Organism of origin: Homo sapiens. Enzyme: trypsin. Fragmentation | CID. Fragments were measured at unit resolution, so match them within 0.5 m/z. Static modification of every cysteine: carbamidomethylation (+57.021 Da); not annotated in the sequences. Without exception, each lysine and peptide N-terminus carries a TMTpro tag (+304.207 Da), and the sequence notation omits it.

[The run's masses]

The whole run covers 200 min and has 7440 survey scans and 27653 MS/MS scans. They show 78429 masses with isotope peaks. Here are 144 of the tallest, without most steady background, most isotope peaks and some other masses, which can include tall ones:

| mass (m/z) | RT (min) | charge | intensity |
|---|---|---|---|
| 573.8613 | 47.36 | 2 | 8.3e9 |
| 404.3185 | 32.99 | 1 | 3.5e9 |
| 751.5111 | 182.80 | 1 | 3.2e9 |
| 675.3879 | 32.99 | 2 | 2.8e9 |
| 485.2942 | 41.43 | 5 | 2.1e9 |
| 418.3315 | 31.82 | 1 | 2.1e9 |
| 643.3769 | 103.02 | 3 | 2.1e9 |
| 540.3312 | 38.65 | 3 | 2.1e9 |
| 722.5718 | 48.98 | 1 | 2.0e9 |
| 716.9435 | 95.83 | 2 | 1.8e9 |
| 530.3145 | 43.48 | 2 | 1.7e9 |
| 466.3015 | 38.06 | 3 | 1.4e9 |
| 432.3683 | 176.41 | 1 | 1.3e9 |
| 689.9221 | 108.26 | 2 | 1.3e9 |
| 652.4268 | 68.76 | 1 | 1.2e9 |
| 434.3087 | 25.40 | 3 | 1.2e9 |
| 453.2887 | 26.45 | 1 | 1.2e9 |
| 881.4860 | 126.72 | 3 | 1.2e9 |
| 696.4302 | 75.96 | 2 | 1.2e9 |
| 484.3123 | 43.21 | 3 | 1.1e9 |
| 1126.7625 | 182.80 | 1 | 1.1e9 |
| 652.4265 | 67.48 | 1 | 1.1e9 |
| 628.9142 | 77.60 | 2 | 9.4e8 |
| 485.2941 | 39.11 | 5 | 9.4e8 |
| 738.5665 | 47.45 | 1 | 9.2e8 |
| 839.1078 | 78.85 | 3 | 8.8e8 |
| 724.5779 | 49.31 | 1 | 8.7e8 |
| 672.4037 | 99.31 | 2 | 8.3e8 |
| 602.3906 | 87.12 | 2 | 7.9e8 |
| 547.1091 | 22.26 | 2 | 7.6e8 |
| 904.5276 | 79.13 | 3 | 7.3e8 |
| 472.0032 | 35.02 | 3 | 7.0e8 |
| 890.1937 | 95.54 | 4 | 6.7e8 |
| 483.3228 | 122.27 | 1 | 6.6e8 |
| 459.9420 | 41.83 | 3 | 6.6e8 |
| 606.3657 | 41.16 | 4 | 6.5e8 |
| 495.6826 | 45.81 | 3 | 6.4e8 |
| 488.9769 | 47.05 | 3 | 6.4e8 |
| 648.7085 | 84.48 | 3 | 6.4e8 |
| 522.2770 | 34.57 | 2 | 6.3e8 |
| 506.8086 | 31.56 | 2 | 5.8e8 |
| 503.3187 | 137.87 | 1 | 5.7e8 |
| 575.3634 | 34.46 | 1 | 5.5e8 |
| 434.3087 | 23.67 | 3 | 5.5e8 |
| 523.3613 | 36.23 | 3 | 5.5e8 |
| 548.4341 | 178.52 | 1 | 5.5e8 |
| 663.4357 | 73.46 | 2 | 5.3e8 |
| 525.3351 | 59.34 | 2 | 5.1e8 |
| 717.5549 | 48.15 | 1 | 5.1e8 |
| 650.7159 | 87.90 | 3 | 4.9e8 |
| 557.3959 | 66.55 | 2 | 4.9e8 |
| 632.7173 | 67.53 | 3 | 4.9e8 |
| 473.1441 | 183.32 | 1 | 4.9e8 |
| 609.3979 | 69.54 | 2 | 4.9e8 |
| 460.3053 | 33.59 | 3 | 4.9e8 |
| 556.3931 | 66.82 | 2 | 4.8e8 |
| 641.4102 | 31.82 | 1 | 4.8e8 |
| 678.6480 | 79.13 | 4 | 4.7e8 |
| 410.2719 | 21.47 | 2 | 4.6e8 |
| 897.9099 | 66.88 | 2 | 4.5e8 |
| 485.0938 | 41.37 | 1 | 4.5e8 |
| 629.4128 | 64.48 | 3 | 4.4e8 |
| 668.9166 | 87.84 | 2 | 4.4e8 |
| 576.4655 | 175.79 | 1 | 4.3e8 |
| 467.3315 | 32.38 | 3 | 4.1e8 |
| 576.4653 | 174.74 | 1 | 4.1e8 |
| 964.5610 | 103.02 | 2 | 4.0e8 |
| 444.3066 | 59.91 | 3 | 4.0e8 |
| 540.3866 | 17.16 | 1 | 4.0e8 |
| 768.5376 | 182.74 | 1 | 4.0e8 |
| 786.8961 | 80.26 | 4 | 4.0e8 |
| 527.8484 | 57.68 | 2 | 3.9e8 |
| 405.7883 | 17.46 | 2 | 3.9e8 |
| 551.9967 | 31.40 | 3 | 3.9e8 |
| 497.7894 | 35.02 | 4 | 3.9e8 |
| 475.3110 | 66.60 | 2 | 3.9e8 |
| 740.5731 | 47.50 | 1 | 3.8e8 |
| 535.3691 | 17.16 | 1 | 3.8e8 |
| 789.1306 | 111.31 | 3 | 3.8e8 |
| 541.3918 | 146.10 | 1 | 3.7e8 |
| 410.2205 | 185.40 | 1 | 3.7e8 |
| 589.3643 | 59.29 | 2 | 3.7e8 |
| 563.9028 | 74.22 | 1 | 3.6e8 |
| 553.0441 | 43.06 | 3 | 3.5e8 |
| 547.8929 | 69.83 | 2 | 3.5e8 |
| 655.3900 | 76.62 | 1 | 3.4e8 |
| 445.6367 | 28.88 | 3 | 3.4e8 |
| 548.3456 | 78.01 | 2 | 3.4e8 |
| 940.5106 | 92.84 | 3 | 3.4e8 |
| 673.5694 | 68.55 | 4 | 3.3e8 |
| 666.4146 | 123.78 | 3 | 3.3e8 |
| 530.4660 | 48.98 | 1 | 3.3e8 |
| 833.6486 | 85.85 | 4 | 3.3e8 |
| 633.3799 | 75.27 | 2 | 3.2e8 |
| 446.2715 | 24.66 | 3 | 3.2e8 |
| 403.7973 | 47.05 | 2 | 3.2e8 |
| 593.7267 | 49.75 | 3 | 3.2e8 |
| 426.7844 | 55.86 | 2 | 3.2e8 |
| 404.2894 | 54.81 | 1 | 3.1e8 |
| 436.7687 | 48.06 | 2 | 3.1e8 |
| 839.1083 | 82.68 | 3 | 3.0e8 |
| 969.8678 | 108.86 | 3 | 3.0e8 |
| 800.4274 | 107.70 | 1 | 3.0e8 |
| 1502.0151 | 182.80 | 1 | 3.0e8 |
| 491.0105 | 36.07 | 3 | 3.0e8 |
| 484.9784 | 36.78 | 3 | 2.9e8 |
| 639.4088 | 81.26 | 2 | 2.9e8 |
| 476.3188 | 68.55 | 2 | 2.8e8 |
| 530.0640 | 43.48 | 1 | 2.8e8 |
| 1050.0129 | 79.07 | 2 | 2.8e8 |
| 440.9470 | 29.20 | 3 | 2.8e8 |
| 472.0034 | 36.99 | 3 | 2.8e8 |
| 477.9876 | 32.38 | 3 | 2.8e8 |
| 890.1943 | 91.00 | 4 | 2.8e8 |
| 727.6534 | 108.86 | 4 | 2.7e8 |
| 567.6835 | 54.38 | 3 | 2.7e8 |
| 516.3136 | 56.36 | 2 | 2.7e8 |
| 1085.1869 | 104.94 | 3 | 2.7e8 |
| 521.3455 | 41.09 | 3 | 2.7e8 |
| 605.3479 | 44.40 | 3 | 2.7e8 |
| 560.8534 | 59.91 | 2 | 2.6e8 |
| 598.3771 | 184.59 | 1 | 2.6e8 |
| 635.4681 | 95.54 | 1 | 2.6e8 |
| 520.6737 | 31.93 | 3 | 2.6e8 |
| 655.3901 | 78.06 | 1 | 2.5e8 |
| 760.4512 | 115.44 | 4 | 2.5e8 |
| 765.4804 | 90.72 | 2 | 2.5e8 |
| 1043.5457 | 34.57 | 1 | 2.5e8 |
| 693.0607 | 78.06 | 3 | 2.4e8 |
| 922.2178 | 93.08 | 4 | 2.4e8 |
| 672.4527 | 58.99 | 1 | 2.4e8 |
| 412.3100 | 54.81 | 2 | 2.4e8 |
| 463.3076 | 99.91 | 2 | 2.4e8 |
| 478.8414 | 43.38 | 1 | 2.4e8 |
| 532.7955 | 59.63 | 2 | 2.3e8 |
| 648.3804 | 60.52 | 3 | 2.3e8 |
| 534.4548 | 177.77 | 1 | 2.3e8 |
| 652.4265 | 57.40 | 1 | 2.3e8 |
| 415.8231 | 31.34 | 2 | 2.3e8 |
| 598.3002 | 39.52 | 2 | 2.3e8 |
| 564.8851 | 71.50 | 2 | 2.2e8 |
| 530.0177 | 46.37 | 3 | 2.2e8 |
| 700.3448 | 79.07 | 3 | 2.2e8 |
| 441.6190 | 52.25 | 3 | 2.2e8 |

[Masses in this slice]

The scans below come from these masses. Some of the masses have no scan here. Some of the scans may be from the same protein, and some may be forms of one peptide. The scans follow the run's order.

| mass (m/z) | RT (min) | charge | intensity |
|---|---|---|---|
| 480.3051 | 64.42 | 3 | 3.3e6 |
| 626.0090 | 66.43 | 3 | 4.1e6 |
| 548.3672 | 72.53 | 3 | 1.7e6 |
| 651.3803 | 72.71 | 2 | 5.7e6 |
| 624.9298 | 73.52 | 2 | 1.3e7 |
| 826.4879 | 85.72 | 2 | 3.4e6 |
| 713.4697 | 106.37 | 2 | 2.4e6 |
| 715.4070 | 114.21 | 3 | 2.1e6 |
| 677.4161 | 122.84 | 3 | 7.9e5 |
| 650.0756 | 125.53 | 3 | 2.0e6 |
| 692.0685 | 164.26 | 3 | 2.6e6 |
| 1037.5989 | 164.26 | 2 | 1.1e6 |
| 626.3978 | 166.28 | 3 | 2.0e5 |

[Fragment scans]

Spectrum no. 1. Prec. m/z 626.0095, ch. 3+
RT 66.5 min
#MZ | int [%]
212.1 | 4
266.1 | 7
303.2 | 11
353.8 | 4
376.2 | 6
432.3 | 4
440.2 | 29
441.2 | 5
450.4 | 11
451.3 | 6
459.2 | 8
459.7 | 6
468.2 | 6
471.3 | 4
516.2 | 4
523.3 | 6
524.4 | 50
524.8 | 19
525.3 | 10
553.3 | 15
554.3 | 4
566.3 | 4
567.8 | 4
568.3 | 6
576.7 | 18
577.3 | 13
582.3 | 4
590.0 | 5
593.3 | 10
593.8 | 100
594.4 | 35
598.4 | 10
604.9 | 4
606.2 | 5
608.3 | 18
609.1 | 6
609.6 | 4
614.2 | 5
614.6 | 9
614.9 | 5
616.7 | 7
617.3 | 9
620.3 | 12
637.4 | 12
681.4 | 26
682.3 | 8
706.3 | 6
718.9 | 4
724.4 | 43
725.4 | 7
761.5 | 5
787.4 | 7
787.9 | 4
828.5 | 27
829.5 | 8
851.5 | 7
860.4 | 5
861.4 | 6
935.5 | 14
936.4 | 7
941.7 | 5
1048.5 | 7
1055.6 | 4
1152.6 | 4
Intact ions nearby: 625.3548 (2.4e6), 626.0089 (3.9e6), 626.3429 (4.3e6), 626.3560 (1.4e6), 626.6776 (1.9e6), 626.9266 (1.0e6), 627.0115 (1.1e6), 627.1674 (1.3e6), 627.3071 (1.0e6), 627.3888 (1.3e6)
Matches:
  AFNSPNLFQIHQR | 0.99
Protein: Zinc finger protein 101 (ZNF101, Q8IZC7)
Peak identities:
- y2, 303.2
- y3, 440.2
- y4, 553.3
- y5, 681.4
- y6, 828.5
- y7, 941.7
- y7²⁺, 471.3
- y8, 1055.6
- y9, 1152.6
- y9²⁺, 576.7
- b1, 376.2
- b2, 523.3
- b3, 637.4
- b4, 724.4
- b6, 935.5
- b7, 1048.5
- b7²⁺, 524.4
- b8²⁺, 598.4
- b11²⁺, 787.4
- b12²⁺, 851.5
- y3 M+1, 441.2
- y4 M+1, 554.3
- y5 M+1, 682.3
- b4 M+1, 725.4
- y6 M+1, 829.5
- b6 M+1, 936.4

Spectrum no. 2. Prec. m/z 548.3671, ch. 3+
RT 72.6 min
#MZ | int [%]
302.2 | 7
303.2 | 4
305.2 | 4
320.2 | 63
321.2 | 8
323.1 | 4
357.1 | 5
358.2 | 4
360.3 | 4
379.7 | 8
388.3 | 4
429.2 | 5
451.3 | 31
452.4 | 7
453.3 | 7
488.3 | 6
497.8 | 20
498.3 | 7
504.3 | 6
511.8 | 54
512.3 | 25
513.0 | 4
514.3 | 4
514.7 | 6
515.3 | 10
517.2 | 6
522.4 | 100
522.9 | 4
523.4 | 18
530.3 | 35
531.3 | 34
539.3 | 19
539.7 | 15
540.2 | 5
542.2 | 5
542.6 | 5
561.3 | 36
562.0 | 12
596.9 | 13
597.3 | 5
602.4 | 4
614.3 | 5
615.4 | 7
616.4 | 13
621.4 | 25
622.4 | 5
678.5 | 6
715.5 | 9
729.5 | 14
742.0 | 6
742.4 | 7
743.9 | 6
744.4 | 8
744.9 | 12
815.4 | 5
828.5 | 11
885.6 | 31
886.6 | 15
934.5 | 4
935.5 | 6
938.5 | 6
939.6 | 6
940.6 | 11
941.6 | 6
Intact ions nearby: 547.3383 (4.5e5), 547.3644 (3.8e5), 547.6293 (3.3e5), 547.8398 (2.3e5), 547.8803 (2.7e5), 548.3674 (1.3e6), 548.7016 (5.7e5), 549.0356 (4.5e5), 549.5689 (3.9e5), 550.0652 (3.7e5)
Matches:
  VIVIVGHVAK | 0.99
Protein: TBC domain-containing protein kinase-like protein (TBCK, Q8TEA7)
Peak identities:
- y1, 451.3
- y2, 522.4
- y3, 621.4
- y7²⁺, 514.3
- b3, 616.4
- b4, 729.5
- b5, 828.5
- b6, 885.6
- b7²⁺, 511.8
- b8²⁺, 561.3
- b9²⁺, 596.9
- y1 M+1, 452.4
- y3 M+1, 622.4
- b6 M+1, 886.6

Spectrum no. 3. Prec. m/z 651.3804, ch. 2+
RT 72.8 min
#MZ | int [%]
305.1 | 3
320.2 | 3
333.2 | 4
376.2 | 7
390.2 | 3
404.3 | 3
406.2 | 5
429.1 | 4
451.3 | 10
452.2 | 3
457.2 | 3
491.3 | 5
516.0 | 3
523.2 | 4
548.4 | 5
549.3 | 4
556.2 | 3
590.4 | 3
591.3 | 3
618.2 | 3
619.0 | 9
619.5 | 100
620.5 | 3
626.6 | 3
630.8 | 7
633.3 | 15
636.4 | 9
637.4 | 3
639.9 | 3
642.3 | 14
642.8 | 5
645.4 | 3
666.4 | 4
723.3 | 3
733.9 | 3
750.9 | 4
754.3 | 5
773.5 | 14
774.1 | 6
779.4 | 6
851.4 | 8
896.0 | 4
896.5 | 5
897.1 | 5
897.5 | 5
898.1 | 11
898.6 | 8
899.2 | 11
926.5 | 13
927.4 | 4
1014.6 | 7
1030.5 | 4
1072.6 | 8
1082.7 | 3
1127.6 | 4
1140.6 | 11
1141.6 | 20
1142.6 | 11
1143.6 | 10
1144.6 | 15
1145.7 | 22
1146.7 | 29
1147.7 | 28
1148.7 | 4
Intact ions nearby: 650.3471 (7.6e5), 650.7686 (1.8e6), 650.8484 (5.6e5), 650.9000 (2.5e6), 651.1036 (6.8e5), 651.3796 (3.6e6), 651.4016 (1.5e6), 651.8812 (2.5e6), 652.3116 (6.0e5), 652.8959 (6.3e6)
Matches:
  AFISAGYLR | 0.90
Protein: Zinc finger protein 101 (ZNF101, Q8IZC7)
Peak identities:
- y3, 451.3
- y6, 666.4
- y7, 779.4
- y7²⁺, 390.2
- y8, 926.5
- b1, 376.2
- b2, 523.2
- b3, 636.4
- b4, 723.3
- b6, 851.4
- b7, 1014.6
- b8, 1127.6
- y4-NH3, 491.3
- precursor-H2O²⁺, 642.3
- y3 M+1, 452.2
- b3 M+1, 637.4
- y8 M+1, 927.4

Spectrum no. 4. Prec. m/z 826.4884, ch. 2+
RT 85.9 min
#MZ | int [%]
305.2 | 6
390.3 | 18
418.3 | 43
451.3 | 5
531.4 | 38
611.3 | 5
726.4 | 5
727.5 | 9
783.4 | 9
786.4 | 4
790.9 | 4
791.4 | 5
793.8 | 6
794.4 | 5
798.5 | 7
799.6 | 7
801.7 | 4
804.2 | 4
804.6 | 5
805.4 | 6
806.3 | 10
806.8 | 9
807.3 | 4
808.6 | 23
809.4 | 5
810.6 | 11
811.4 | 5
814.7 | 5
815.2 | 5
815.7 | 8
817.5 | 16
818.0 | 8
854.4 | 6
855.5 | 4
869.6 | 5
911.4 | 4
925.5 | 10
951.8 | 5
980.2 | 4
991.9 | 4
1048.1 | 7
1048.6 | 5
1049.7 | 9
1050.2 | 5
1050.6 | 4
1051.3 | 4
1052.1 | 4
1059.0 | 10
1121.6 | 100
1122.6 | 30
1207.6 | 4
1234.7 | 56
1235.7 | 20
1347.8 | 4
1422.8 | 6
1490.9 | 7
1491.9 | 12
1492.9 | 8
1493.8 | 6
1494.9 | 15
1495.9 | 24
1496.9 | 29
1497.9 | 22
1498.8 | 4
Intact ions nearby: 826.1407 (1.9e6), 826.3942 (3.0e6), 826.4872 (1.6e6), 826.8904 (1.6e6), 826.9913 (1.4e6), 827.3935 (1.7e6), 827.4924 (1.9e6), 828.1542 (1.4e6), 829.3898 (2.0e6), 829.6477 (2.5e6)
Matches:
  ILPVAASYSAVTR | 0.90
Protein: Gamma-tubulin complex component 2 (TUBGCP2, Q9BSJ2)
Peak identities:
- y7, 783.4
- y8, 854.4
- y9, 925.5
- y11, 1121.6
- y12, 1234.7
- b1, 418.3
- b2, 531.4
- b4, 727.5
- b5, 798.5
- b6, 869.6
- a1, 390.3
- precursor-H2O²⁺, 817.5
- y8 M+1, 855.5
- y11 M+1, 1122.6
- y12 M+1, 1235.7

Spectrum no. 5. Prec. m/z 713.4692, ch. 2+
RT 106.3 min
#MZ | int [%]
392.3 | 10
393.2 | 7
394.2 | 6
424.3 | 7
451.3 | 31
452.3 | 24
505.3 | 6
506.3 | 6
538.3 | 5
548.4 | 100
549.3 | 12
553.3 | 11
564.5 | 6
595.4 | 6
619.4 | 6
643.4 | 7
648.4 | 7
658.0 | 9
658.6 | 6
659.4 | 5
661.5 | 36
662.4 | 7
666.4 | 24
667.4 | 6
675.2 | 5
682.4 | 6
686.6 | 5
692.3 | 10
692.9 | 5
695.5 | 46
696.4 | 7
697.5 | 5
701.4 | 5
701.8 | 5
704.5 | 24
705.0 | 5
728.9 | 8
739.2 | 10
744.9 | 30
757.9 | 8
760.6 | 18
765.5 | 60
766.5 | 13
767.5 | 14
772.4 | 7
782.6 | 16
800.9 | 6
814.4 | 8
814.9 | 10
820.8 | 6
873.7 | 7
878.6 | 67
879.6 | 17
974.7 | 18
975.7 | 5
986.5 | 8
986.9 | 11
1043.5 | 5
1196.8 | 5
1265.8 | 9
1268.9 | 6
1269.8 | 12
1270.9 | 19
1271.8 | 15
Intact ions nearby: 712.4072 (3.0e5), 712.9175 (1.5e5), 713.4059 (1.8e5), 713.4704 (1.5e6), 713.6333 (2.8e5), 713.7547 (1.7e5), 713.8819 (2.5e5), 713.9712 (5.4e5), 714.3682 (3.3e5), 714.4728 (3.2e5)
Matches:
  FTLVLPK | 0.99
Protein: Signal-transducing adaptor protein 1 (STAP1, Q9ULZ2)
Peak identities:
- y1, 451.3
- y2, 548.4
- y3, 661.5
- y4, 760.6
- y5, 873.7
- y6, 974.7
- b1, 452.3
- b2, 553.3
- b3, 666.4
- b4, 765.5
- b5, 878.6
- b6, 975.7
- y3-H2O, 643.4
- b3-H2O, 648.4
- a1, 424.3
- precursor-H2O²⁺, 704.5
- y2 M+1, 549.3
- y3 M+1, 662.4
- b3 M+1, 667.4
- b4 M+1, 766.5
- b5 M+1, 879.6

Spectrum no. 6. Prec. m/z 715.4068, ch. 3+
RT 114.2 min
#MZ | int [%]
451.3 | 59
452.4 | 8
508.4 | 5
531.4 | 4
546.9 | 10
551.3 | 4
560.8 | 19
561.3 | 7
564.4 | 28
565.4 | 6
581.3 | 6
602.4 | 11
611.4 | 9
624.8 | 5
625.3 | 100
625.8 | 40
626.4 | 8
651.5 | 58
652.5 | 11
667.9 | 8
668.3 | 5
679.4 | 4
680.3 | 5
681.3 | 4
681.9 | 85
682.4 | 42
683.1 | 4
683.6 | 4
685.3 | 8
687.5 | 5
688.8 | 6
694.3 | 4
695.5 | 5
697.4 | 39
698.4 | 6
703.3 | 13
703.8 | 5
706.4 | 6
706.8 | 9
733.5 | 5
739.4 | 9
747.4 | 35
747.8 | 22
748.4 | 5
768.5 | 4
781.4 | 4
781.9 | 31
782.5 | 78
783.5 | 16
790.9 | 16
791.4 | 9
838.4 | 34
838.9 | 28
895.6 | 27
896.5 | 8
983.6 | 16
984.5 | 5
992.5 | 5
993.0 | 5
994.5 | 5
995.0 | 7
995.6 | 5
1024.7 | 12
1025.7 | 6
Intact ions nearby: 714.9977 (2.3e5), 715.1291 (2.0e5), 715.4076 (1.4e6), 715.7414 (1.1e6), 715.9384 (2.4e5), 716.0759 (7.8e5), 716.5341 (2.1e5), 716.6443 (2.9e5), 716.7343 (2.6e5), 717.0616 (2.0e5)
Matches:
  FVSTPFHEIMSLK | 0.99
Protein: Mitotic checkpoint serine/threonine-protein kinase BUB1 beta (BUB1B, O60566)
Peak identities:
- y1, 451.3
- y2, 564.4
- y3, 651.5
- y4, 782.5
- y5, 895.6
- y6, 1024.7
- y7²⁺, 581.3
- y9²⁺, 703.3
- b2, 551.3
- b4, 739.4
- b6, 983.6
- b7²⁺, 560.8
- b8²⁺, 625.3
- b9²⁺, 681.9
- b10²⁺, 747.4
- b11²⁺, 790.9
- b11-H2O²⁺, 781.9
- y2 M+1, 565.4
- y3 M+1, 652.5
- y4 M+1, 783.5
- y5 M+1, 896.5
- b6 M+1, 984.5
- y6 M+1, 1025.7

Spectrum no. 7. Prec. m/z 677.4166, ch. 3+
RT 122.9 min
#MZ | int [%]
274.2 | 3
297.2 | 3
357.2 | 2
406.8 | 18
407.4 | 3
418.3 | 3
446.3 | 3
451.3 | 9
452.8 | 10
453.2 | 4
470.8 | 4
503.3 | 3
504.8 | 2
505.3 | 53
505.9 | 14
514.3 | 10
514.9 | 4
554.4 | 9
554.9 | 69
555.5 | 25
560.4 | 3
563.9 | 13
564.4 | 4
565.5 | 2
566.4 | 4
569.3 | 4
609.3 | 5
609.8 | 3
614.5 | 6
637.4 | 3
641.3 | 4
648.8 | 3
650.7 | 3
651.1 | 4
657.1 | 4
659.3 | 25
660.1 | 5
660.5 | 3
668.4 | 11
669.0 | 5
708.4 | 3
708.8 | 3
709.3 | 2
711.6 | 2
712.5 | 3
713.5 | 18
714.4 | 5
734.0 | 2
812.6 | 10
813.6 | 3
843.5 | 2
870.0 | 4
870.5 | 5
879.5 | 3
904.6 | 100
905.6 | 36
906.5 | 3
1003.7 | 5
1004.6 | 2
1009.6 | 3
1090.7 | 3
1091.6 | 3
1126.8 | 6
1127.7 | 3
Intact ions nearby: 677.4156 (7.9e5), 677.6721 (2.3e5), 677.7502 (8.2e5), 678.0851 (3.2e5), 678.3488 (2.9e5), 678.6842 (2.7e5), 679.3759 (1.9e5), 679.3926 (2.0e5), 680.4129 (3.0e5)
Matches:
  IPVVVQSVPVVYTAVR | 0.99
Protein: Krueppel-like factor 12 (KLF12, Q9Y4X4)
Peak identities:
- y2, 274.2
- y4, 446.3
- y5, 609.3
- y6, 708.4
- y8, 904.6
- y8²⁺, 452.8
- y9, 1003.7
- y10, 1090.7
- y12²⁺, 659.3
- b1, 418.3
- b3, 614.5
- b4, 713.5
- b5, 812.6
- b5²⁺, 406.8
- b7²⁺, 514.3
- b8, 1126.8
- b8²⁺, 563.9
- b11²⁺, 711.6
- b13²⁺, 843.5
- b7-H2O, 1009.6
- b8-H2O²⁺, 554.9
- b4 M+1, 714.4
- b5 M+1, 813.6
- y8 M+1, 905.6
- y9 M+1, 1004.6
- y10 M+1, 1091.6
- b8 M+1, 1127.7

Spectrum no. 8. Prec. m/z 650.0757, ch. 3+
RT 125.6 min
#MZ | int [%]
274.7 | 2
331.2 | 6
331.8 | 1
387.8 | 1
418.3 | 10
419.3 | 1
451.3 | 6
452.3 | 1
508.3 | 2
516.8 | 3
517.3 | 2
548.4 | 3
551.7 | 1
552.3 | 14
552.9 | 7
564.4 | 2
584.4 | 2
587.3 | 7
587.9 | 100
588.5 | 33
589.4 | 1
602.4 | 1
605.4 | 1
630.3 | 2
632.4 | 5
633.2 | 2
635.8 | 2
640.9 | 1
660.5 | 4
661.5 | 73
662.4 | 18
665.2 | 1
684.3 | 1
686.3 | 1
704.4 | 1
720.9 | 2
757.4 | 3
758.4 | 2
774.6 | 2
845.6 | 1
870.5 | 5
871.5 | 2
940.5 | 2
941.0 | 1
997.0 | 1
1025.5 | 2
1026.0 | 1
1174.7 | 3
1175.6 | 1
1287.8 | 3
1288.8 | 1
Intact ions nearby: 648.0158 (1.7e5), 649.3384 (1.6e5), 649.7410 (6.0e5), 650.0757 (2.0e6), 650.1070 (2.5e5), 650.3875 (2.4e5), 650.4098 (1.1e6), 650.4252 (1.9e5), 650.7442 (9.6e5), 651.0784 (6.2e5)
Matches:
  IPSPLGYAAIPIK | 0.99
Protein: Ribosomal RNA-processing protein 7 homolog A (RRP7A, Q9Y3A4)
Peak identities:
- y1, 451.3
- y3, 661.5
- y3²⁺, 331.2
- y4, 774.6
- b1, 418.3
- b7²⁺, 516.8
- b8²⁺, 552.3
- b9, 1174.7
- b9²⁺, 587.9
- b10, 1287.8
- b1 M+1, 419.3
- y1 M+1, 452.3
- y3 M+1, 662.4
- b9 M+1, 1175.6
- b10 M+1, 1288.8

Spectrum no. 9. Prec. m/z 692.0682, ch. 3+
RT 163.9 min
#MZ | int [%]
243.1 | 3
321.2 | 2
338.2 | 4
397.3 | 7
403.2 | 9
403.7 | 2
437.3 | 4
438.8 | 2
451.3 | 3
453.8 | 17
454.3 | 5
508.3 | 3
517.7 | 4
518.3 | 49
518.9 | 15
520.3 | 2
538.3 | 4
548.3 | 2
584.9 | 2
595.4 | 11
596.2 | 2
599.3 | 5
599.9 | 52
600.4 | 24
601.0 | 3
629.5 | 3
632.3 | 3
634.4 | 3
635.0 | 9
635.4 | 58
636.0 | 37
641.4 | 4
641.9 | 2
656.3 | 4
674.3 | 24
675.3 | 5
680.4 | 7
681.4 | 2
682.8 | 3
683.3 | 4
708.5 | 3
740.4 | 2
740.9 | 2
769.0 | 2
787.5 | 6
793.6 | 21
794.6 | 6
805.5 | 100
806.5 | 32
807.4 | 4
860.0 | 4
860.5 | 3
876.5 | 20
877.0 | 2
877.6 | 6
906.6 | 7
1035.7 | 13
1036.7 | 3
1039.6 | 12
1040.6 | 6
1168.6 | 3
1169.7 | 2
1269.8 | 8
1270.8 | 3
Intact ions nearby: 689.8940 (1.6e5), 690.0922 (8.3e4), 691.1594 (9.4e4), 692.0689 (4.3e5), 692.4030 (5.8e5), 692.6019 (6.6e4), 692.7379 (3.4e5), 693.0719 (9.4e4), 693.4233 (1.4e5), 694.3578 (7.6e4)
Matches:
  VYLILEYAPLGTVYR | 0.99
Protein: Aurora kinase A (AURKA, O14965)
Peak identities:
- y2, 338.2
- y3, 437.3
- y4, 538.3
- y5, 595.4
- y6, 708.5
- y7, 805.5
- y7²⁺, 403.2
- y8, 876.5
- y9, 1039.6
- y10, 1168.6
- y11²⁺, 641.4
- b3, 680.4
- b4, 793.6
- b5, 906.6
- b5²⁺, 453.8
- b6, 1035.7
- b6²⁺, 518.3
- b7²⁺, 599.9
- b8, 1269.8
- b8²⁺, 635.4
- y2-NH3, 321.2
- y7-H2O, 787.5
- b3 M+1, 681.4
- b4 M+1, 794.6
- y7 M+1, 806.5
- b6 M+1, 1036.7
- y9 M+1, 1040.6
- y10 M+1, 1169.7
- b8 M+1, 1270.8

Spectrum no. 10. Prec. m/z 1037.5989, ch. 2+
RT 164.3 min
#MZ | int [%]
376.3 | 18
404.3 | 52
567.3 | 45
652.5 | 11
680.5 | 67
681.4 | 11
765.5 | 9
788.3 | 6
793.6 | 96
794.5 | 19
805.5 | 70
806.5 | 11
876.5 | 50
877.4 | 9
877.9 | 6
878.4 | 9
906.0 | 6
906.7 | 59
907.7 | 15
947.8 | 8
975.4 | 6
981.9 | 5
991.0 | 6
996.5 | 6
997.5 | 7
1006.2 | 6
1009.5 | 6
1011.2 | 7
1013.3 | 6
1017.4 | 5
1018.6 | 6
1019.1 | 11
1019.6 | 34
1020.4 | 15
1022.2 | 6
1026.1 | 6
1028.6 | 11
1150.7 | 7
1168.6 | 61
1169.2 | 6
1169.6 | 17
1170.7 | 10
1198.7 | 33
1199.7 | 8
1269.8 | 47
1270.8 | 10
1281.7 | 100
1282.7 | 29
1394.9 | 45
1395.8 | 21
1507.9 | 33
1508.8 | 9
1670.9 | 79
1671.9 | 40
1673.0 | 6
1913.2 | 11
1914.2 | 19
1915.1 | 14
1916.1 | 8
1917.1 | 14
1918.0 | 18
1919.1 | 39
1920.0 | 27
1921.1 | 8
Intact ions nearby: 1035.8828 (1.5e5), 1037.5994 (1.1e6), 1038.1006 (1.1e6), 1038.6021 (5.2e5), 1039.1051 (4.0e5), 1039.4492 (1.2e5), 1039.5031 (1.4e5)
The same neutral mass as scan 9, at another charge and at about the same time. The peaks in common include scan 9's b3, b4, b5, b8, y7, y8 and y10.
Matches:
  VYLILEYAPLGTVYR | 0.99
Protein: Aurora kinase A (AURKA, O14965)
Peak identities:
- y7, 805.5
- y8, 876.5
- y10, 1168.6
- y11, 1281.7
- y12, 1394.9
- y13, 1507.9
- y14, 1670.9
- b1, 404.3
- b2, 567.3
- b3, 680.5
- b4, 793.6
- b5, 906.7
- b7, 1198.7
- b8, 1269.8
- y7-NH3, 788.3
- y10-H2O, 1150.7
- b6-NH3, 1018.6
- a1, 376.3
- a3, 652.5
- a4, 765.5
- precursor-H2O²⁺, 1028.6
- b3 M+1, 681.4
- b4 M+1, 794.5
- y7 M+1, 806.5
- y8 M+1, 877.4
- b5 M+1, 907.7
- b7 M+1, 1199.7
- b8 M+1, 1270.8
- y11 M+1, 1282.7
- y12 M+1, 1395.8
- y13 M+1, 1508.8
- y14 M+1, 1671.9

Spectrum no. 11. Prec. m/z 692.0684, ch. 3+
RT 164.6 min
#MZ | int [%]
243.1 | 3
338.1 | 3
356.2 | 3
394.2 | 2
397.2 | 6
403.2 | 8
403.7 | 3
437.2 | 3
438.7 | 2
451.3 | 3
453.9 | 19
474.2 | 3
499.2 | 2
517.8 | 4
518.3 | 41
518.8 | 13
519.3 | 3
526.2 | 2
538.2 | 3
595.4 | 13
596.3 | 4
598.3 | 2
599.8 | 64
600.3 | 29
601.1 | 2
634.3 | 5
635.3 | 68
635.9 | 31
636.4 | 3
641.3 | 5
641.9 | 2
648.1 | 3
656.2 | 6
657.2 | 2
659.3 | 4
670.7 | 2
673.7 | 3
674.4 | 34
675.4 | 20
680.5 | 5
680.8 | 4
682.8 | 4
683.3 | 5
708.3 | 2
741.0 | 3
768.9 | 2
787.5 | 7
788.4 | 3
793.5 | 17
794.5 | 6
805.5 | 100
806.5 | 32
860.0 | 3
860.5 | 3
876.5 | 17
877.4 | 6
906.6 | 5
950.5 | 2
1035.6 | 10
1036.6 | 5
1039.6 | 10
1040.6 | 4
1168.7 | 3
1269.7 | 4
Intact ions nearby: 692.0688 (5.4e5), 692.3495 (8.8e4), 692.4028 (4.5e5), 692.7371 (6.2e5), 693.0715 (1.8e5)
The same neutral mass as scan 10, in a different charge state and at about the same time. Shared peaks include that scan's b3, b4, b5, b8, y7, y8 and y10.
Matches:
  VYLILEYAPLGTVYR | 0.99
Protein: Aurora kinase A (AURKA, O14965)
Peak identities:
- y2, 338.1
- y3, 437.2
- y4, 538.2
- y5, 595.4
- y6, 708.3
- y7, 805.5
- y7²⁺, 403.2
- y8, 876.5
- y8²⁺, 438.7
- y9, 1039.6
- y10, 1168.7
- y11²⁺, 641.3
- b3, 680.5
- b4, 793.5
- b5, 906.6
- b5²⁺, 453.9
- b6, 1035.6
- b6²⁺, 518.3
- b7²⁺, 599.8
- b8, 1269.7
- b8²⁺, 635.3
- y7-H2O, 787.5
- b13-H2O²⁺, 860.0
- y5 M+1, 596.3
- y7-H2O M+1, 788.4
- b4 M+1, 794.5
- y7 M+1, 806.5
- y8 M+1, 877.4
- b6 M+1, 1036.6
- y9 M+1, 1040.6

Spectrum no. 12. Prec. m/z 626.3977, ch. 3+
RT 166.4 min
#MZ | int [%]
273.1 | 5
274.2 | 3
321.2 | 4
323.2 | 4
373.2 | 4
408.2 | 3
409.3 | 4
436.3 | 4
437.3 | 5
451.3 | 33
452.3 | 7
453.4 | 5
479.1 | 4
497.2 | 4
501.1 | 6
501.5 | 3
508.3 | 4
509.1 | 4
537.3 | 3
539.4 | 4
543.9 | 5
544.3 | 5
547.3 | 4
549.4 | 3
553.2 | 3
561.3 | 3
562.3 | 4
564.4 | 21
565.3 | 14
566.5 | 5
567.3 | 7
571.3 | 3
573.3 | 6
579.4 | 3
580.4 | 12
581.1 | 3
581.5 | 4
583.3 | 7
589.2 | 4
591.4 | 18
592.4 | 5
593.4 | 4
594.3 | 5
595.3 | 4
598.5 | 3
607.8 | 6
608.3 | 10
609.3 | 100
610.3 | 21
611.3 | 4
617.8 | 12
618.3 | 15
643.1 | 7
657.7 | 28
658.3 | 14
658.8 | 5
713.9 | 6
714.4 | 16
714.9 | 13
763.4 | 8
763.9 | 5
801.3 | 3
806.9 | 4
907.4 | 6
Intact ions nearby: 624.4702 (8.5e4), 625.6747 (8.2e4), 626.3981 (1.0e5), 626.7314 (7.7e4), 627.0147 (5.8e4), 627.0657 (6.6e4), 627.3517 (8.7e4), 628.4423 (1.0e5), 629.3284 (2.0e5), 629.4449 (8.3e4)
Matches:
  AAMLAPLLEVIK | 0.70
Protein: Bifunctional 3'-5' exonuclease/ATP-dependent helicase WRN (WRN, Q14191), if the peptide is right
Peak identities:
- y1, 451.3
- y2, 564.4
- b9²⁺, 608.3
- b10²⁺, 657.7
- b11²⁺, 714.4
- y1 M+1, 452.3

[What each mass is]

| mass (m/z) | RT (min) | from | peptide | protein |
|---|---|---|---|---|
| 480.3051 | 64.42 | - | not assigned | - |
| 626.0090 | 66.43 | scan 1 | AFNSPNLFQIHQR | ZNF101 |
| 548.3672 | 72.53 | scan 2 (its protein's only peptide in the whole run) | VIVIVGHVAK | TBCK (rests on one peptide) |
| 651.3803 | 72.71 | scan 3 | AFISAGYLR | ZNF101 |
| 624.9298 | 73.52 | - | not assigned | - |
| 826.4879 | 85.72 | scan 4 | ILPVAASYSAVTR | TUBGCP2 |
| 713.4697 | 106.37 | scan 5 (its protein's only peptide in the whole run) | FTLVLPK | STAP1 (rests on one peptide) |
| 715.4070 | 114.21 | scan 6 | FVSTPFHEIMSLK | BUB1B |
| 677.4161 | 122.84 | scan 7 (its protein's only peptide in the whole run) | IPVVVQSVPVVYTAVR | KLF12 (rests on one peptide) |
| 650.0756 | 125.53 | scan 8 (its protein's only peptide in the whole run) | IPSPLGYAAIPIK | RRP7A (rests on one peptide) |
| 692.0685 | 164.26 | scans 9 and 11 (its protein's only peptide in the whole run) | VYLILEYAPLGTVYR | AURKA (rests on one peptide) |
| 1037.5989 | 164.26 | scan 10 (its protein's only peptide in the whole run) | VYLILEYAPLGTVYR | AURKA (rests on one peptide) |
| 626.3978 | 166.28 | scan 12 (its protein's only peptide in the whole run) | AAMLAPLLEVIK (uncertain) | WRN, if the peptide is right (rests on one peptide) |

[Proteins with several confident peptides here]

- Scans 1 and 3: 2 peptides of Zinc finger protein 101 (ZNF101, Q8IZC7). These scans cover residues 177-189 and 261-269 of its 436 residues.